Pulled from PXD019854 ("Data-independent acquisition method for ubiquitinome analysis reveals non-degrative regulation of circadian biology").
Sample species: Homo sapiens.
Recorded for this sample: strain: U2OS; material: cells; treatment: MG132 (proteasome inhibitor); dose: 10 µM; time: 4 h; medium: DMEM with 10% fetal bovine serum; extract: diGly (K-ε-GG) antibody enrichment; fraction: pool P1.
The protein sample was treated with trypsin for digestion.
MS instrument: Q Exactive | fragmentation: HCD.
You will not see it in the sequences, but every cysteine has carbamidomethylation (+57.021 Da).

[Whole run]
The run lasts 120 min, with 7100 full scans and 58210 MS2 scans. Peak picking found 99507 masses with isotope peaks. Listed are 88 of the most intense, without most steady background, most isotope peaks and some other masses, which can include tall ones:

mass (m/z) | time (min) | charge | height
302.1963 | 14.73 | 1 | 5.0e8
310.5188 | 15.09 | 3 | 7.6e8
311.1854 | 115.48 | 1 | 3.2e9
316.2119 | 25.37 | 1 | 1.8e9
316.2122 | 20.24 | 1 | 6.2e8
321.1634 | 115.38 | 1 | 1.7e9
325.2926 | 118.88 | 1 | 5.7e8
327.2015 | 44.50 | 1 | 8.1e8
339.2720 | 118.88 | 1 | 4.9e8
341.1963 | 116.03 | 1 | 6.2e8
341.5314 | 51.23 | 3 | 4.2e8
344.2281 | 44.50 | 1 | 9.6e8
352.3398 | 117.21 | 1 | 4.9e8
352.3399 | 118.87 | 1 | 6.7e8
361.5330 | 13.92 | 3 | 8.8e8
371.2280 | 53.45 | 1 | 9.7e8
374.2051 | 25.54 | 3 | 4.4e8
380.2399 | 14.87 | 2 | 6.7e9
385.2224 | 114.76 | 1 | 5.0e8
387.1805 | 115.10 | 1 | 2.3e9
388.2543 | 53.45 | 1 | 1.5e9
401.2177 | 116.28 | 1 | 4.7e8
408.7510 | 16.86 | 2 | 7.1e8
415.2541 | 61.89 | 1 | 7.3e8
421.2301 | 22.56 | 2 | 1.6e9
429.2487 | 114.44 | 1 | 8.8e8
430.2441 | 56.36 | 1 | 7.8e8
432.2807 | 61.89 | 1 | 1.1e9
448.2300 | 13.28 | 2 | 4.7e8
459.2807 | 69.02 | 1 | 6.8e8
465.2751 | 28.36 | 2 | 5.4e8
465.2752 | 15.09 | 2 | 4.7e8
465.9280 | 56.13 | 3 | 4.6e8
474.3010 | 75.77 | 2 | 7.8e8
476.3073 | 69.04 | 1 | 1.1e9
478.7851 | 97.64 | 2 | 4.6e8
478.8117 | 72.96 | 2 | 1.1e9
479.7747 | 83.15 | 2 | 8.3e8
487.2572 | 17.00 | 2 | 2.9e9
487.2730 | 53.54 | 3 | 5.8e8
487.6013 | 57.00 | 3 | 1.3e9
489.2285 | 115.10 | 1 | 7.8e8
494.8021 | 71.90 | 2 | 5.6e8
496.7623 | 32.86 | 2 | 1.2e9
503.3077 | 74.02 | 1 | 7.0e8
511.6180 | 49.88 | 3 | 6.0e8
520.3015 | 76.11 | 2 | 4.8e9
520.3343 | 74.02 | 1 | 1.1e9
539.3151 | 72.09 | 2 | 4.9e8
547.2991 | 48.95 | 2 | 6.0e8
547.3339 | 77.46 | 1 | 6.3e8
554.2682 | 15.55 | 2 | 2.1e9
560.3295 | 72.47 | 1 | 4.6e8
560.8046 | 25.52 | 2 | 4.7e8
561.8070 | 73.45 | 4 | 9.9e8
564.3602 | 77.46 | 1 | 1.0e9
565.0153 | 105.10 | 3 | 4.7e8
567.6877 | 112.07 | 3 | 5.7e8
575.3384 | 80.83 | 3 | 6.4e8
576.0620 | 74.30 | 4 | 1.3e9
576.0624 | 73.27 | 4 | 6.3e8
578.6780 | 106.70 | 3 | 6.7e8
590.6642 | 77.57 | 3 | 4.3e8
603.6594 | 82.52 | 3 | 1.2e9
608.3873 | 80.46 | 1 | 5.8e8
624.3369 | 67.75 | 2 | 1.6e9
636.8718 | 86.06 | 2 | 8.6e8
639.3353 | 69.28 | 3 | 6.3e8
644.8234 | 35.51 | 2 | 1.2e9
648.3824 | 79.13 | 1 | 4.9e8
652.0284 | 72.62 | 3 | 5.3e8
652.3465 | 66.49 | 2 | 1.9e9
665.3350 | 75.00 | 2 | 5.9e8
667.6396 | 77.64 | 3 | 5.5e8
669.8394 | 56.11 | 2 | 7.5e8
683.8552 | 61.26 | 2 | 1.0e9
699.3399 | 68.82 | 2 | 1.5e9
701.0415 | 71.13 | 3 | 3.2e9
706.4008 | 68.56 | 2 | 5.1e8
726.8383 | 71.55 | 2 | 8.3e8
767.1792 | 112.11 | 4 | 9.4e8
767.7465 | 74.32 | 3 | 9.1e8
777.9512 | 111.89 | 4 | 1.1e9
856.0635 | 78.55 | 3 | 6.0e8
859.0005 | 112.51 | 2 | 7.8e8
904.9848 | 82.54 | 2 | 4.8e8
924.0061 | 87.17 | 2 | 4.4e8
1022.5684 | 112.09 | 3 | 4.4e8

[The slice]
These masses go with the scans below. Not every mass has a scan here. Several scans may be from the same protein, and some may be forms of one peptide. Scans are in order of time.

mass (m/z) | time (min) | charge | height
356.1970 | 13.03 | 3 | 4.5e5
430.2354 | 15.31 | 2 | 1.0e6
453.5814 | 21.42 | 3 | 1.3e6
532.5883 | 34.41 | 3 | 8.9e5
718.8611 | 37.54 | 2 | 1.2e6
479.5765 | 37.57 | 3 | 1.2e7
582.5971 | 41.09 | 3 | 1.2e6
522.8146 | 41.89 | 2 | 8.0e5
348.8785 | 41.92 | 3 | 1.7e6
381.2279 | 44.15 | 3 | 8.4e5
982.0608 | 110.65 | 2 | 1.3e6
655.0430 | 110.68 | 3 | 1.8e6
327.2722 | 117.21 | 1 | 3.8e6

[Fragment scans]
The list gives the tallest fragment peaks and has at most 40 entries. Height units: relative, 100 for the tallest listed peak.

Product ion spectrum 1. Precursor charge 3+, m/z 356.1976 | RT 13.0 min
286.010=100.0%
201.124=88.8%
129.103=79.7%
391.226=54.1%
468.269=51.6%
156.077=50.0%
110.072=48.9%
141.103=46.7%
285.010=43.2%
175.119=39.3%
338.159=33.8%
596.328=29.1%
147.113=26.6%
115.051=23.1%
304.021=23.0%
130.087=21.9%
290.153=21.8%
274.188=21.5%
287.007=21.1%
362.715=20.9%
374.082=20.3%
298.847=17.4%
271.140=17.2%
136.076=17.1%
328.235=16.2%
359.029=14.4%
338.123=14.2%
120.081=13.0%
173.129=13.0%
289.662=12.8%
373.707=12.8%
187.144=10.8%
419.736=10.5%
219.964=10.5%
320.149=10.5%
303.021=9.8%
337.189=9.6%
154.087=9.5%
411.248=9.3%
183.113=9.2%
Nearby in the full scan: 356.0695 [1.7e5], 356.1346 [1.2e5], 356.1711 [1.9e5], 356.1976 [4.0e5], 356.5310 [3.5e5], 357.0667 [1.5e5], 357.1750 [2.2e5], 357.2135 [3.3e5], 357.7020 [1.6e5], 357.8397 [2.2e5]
Rank 1: DLK[GG]QGHVR
Chance of being right: 0.99
Source protein: Angiomotin (AMOT, Q4VCS5)
Peak labels: y1 +R = 175.119, y2 +V = 274.188, y3 +H = 411.248, y4 +G = 468.269, y5 +Q = 596.328, y6++ +K[GG] = 419.736, y5-NH3++ = 290.153, a2 = 201.124, immonium H = 110.072

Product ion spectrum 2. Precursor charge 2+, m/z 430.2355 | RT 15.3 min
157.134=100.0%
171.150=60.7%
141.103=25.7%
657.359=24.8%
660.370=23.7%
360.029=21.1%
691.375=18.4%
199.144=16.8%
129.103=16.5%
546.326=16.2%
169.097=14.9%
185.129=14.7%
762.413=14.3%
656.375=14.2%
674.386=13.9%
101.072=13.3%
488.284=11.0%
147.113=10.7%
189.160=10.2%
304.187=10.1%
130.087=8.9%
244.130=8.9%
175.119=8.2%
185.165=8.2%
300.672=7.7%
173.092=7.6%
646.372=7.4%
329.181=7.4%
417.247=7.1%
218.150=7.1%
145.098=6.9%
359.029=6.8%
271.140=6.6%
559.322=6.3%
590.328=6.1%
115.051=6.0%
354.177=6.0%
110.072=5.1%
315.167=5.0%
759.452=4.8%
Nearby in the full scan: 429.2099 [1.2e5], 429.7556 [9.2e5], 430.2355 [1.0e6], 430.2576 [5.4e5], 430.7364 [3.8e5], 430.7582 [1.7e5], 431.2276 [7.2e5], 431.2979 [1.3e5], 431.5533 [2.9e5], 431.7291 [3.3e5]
Rank 1: QAATAELR
Chance of being right: 0.85
Competing matches: PATSTLNR (0.10)
Source protein: Cardiotrophin-like cytokine factor 1 (CLCF1, Q9UBD9)
Peak labels (top candidate): y1 +R = 175.119, y3 +EL = 417.247, y4 +A = 488.284, y6 +AT = 660.370, b3 +QAA = 271.140, b4-H2O = 354.177, a1 = 101.072

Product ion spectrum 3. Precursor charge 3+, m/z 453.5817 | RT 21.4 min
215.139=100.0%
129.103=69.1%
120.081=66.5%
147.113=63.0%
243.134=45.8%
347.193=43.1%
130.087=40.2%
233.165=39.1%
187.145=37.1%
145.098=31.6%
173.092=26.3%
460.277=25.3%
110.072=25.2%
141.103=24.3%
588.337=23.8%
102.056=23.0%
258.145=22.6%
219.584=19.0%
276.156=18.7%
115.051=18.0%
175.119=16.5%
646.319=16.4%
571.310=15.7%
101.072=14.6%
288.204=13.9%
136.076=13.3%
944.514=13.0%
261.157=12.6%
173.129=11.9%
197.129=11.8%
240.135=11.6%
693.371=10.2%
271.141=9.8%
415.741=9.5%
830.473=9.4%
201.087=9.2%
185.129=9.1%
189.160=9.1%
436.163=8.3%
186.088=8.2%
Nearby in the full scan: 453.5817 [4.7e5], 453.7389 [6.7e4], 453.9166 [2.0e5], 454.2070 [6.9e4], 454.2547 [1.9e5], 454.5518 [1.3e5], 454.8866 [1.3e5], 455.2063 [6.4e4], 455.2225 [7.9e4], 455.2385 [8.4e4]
Rank 1: LETANK[GG]QLAEK
Chance of being right: 0.99
Source protein: Angiomotin (AMOT, Q4VCS5)
Peak labels: y1 +K = 147.113, y2 +E = 276.156, y3 +A = 347.193, y4 +L = 460.277, y5 +Q = 588.337, y6 +K[GG] = 830.473, y6++ = 415.741, y7 +N = 944.514, b2 +LE = 243.134, y1-H2O = 129.103, y1-NH3 = 130.087, y2-H2O = 258.145, y5-NH3 = 571.310, a2 = 215.139, internal TA-CO = 145.098, internal TA = 173.092, internal LA = 185.129, internal AN = 186.088, internal AE = 201.087, immonium Q = 101.072, immonium E = 102.056

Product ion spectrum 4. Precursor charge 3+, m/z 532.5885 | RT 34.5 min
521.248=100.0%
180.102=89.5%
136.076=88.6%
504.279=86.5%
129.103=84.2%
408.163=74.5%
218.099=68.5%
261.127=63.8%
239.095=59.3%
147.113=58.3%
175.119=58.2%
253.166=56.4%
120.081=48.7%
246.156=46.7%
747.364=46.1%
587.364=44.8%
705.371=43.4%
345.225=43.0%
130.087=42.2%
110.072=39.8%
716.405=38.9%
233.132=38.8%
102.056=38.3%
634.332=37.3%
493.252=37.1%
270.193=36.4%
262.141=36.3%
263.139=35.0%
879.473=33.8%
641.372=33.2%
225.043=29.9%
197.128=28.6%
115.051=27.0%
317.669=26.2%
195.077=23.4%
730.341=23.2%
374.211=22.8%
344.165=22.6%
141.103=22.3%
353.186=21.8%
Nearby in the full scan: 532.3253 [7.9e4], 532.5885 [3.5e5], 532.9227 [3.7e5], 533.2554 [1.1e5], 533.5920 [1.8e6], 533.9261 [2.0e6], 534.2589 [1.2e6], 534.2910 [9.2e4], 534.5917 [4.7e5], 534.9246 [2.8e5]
Rank 1: QELEGCYEK[GG]VAR
Chance of being right: 0.99
Source protein: Angiomotin (AMOT, Q4VCS5)
Peak labels: y1 +R = 175.119, y2 +A = 246.156, y3 +V = 345.225, y4 +K[GG] = 587.364, y5 +E = 716.405, y6 +Y = 879.473, b3-H2O = 353.186, immonium E = 102.056, immonium Y = 136.076

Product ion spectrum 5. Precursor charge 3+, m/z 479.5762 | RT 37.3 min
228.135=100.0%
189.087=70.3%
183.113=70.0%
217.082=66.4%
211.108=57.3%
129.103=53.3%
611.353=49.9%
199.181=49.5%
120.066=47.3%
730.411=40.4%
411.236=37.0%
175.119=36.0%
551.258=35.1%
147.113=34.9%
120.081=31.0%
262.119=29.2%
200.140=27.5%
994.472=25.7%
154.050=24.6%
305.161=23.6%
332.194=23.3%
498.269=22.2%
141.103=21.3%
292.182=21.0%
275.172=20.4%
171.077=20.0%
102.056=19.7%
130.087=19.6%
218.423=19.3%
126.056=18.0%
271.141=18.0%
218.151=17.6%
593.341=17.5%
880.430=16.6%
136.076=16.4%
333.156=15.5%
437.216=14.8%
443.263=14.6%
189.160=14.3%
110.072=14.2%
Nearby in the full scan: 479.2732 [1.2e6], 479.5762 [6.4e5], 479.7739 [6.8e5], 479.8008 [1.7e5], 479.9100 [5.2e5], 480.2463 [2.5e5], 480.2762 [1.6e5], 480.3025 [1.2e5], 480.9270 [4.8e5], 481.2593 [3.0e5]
Rank 1: SEIINSK[GG]NFDR
Chance of being right: 0.99
Source protein: Transmembrane protein 43 (TMEM43, Q9BTV4)
Peak labels: y1 +R = 175.119, y3 +FD = 437.216, y4 +N = 551.258, y6 +SK[GG] = 880.430, y7 +N = 994.472, b2 +SE = 217.082, a2 = 189.087, immonium E = 102.056, immonium F = 120.081

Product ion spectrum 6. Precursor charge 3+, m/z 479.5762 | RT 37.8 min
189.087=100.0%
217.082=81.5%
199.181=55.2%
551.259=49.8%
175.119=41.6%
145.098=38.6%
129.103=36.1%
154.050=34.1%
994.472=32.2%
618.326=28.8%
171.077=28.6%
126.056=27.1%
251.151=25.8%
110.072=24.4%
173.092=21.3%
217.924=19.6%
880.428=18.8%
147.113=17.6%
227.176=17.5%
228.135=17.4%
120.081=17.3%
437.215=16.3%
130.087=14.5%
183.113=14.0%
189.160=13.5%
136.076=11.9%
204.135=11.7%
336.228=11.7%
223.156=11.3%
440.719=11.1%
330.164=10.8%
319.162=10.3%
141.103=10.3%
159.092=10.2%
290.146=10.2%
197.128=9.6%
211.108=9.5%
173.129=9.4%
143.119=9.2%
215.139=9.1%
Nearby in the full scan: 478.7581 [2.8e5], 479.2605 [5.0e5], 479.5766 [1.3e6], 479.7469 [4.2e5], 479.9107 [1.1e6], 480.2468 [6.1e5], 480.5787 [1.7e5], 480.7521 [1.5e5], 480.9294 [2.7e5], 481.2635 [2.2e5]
The same precursor as scan 5. Shared peaks include scan 5's b2, y1, y3, y4, y6 and y7.
Rank 1: SEIINSK[GG]NFDR
Chance of being right: 0.99
Source protein: Transmembrane protein 43 (TMEM43, Q9BTV4)
Peak labels: y1 +R = 175.119, y2 +D = 290.146, y3 +F = 437.215, y4 +N = 551.259, y6 +SK[GG] = 880.428, y6++ = 440.719, y7 +N = 994.472, b2 +SE = 217.082, b3 +I = 330.164, a2 = 189.087, internal II-CO = 199.181, internal II = 227.176, internal IN = 228.135, immonium F = 120.081

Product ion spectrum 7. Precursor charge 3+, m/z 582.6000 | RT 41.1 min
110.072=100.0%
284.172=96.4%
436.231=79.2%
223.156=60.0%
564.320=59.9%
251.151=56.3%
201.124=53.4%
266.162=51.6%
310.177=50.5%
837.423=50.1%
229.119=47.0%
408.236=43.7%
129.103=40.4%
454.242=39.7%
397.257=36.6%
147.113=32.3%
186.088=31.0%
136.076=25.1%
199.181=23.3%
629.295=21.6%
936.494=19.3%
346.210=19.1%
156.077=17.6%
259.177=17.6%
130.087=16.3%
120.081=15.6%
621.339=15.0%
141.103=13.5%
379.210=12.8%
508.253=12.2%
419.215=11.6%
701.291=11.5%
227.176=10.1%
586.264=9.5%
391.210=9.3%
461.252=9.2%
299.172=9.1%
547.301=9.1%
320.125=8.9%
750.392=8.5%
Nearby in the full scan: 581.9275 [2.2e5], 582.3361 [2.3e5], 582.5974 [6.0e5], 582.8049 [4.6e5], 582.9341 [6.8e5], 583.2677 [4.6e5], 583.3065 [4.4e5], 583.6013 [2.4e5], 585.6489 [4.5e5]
Rank 1: HIGYDDSSK[GG]GFDYK
Chance of being right: 0.90
Source protein: S-adenosylmethionine synthase isoform type-2 (MAT2A, P31153)
Peak labels: y1 +K = 147.113, y2 +Y = 310.177, y5 +GFD = 629.295, b2 +HI = 251.151, b5 +GYD = 586.264, b6 +D = 701.291, y1-H2O = 129.103, y1-NH3 = 130.087, a2 = 223.156, internal GFD = 320.125, immonium H = 110.072, immonium F = 120.081, immonium Y = 136.076

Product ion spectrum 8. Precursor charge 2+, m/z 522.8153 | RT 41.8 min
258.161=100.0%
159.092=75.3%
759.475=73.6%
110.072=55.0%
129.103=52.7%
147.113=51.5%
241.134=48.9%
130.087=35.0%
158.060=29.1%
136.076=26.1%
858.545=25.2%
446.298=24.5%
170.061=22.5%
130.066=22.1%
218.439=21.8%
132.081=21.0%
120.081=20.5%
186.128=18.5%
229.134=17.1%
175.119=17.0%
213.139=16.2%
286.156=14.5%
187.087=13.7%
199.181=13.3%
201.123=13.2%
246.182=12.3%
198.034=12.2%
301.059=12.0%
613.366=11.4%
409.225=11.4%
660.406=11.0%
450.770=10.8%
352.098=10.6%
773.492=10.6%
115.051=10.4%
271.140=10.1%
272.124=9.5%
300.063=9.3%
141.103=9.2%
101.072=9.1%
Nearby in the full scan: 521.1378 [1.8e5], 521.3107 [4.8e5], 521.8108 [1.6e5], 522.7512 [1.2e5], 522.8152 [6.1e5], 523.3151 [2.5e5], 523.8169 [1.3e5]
Rank 1: WVAK[GG]SLVK
Chance of being right: 0.99
Source protein: S-adenosylmethionine synthase isoform type-2 (MAT2A, P31153) (or a close relative)
Peak labels: y1 +K = 147.113, y2 +V = 246.182, y4 +SL = 446.298, y6 +AK[GG] = 759.475, y7 +V = 858.545, b2 +WV = 286.156, y1-H2O = 129.103, y1-NH3 = 130.087, a2 = 258.161, internal SL = 201.123, immonium W = 159.092

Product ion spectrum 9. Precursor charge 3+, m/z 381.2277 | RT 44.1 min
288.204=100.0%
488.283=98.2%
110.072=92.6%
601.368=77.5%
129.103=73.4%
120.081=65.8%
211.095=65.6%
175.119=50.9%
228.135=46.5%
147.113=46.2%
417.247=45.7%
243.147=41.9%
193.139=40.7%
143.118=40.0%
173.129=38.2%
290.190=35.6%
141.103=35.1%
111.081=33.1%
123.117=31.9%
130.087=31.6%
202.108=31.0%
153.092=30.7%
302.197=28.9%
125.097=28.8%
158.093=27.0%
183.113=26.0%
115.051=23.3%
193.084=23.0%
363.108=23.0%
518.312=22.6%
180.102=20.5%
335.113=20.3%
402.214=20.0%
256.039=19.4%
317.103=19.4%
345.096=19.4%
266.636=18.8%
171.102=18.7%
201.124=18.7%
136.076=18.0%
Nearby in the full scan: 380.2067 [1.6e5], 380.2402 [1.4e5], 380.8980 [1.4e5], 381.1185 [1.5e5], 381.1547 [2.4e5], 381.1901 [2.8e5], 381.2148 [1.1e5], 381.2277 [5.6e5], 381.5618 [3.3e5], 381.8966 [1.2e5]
Rank 1: LNAK[GG]LAELR
Chance of being right: 0.99
Source protein: S-adenosylmethionine synthase isoform type-2 (MAT2A, P31153)
Peak labels: y1 +R = 175.119, y2 +L = 288.204, y3 +E = 417.247, y4 +A = 488.283, y5 +L = 601.368, b2 +LN = 228.135, y1-NH3 = 158.093

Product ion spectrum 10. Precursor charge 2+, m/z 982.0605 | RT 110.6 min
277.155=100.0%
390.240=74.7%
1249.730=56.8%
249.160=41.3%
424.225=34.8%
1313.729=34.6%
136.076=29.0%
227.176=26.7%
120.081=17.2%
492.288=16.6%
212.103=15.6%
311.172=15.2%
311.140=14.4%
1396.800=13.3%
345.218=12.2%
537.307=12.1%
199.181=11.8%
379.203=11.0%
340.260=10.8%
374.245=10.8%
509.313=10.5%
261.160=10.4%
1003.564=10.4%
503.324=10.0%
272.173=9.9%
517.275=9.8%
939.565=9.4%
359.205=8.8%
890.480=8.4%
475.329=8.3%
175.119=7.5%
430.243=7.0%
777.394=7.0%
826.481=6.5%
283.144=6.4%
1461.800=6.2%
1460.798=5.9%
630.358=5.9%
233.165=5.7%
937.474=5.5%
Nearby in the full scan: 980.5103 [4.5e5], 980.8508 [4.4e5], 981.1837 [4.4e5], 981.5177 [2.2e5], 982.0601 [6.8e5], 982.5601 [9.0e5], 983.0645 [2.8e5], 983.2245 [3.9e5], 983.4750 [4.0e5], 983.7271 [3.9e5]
Rank 1: YLLLFPNVLLM[Oxidation]LSASPR
Chance of being right: 0.99
Source protein: Rho guanine nucleotide exchange factor 7 (ARHGEF7, Q14155)
Peak labels: y1 +R = 175.119, y2 +P = 272.173, y3 +S = 359.205, y4 +A = 430.243, y5 +S = 517.275, y6 +L = 630.358, y7 +M[Oxidation] = 777.394, y8 +L = 890.480, y9 +L = 1003.564, y12 +PNV = 1313.729, y13 +F = 1460.798, b2 +YL = 277.155, b3 +L = 390.240, b4 +L = 503.324, y8-CH4SO = 826.481, y9-CH4SO = 939.565, y12-CH4SO = 1249.730, y13-CH4SO = 1396.800, a2 = 249.160, a4 = 475.329, internal LL-CO = 199.181, internal PN = 212.103, internal LL = 227.176, internal LF-CO = 233.165, internal LF = 261.160, internal PNV = 311.172, internal LLL = 340.260, internal LLF = 374.245, immonium F = 120.081, immonium Y = 136.076, y13 isotope = 1461.800

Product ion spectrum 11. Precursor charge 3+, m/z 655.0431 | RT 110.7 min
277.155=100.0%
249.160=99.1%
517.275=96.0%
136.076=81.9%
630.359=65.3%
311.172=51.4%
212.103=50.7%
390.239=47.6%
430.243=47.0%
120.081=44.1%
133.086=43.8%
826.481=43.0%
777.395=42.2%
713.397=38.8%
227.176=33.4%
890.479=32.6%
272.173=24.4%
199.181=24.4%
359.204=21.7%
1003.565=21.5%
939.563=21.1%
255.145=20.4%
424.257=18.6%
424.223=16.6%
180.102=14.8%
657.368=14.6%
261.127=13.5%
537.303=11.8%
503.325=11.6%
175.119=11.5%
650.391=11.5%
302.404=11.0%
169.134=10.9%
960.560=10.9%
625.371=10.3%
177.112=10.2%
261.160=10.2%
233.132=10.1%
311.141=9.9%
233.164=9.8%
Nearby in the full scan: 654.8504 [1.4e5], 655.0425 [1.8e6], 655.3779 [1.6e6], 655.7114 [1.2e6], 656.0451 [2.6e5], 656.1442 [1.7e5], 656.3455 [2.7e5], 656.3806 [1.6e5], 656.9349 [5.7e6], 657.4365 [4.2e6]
Same neutral mass as scan 10, in a different charge state and at about the same time. The peaks in common include scan 10's y2, y3, y4, y5, y6, y7, y8 and y9.
Rank 1: YLLLFPNVLLM[Oxidation]LSASPR
Chance of being right: 0.99
Source protein: Rho guanine nucleotide exchange factor 7 (ARHGEF7, Q14155)
Peak labels: y1 +R = 175.119, y2 +P = 272.173, y3 +S = 359.204, y4 +A = 430.243, y5 +S = 517.275, y6 +L = 630.359, y7 +M[Oxidation] = 777.395, y8 +L = 890.479, y9 +L = 1003.565, y12++ +PNV = 657.368, b2 +YL = 277.155, b3 +L = 390.239, b4 +L = 503.325, b5 +F = 650.391, b8 +PNV = 960.560, y2-NH3 = 255.145, y7-CH4SO = 713.397, y8-CH4SO = 826.481, y9-CH4SO = 939.563, y12-CH4SO++ = 625.371, a2 = 249.160, internal LL-CO = 199.181, internal PN = 212.103, internal LL = 227.176, internal LM[Oxidation]-CO = 233.132, internal LF-CO = 233.164, internal LM[Oxidation] = 261.127, internal LF = 261.160, internal PNV = 311.172, internal PNVL = 424.257, immonium F = 120.081, immonium Y = 136.076

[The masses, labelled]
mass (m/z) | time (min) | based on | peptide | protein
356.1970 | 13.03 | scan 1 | DLK[GG]QGHVR | AMOT
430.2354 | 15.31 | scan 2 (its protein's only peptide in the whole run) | QAATAELR | CLCF1 (rests on one peptide)
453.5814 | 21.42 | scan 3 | LETANK[GG]QLAEK | AMOT
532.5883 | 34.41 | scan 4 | QELEGCYEK[GG]VAR | AMOT
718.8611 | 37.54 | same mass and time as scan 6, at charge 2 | SEIINSK[GG]NFDR | TMEM43
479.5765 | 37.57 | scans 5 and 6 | SEIINSK[GG]NFDR | TMEM43
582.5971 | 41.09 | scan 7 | HIGYDDSSK[GG]GFDYK | MAT2A
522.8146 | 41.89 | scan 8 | WVAK[GG]SLVK | MAT2A (or a close relative)
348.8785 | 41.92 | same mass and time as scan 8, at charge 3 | WVAK[GG]SLVK | MAT2A (or a close relative)
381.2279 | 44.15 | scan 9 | LNAK[GG]LAELR | MAT2A
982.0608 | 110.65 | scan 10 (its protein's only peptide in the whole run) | YLLLFPNVLLM[Oxidation]LSASPR | ARHGEF7 (rests on one peptide)
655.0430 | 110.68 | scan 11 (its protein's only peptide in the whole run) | YLLLFPNVLLM[Oxidation]LSASPR | ARHGEF7 (rests on one peptide)
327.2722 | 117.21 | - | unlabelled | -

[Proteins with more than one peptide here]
- Scans 1, 3 and 4: 3 peptides of Angiomotin (AMOT, Q4VCS5). These scans cover residues 165-172, 450-461 and 515-525 of its 1084 residues.
- Scans 7, 8 and 9: 3 peptides of S-adenosylmethionine synthase isoform type-2 (MAT2A, P31153). These scans cover residues 89-102, 160-168 and 300-307 of its 395 residues. 1 of the peptides could also come from a close relative.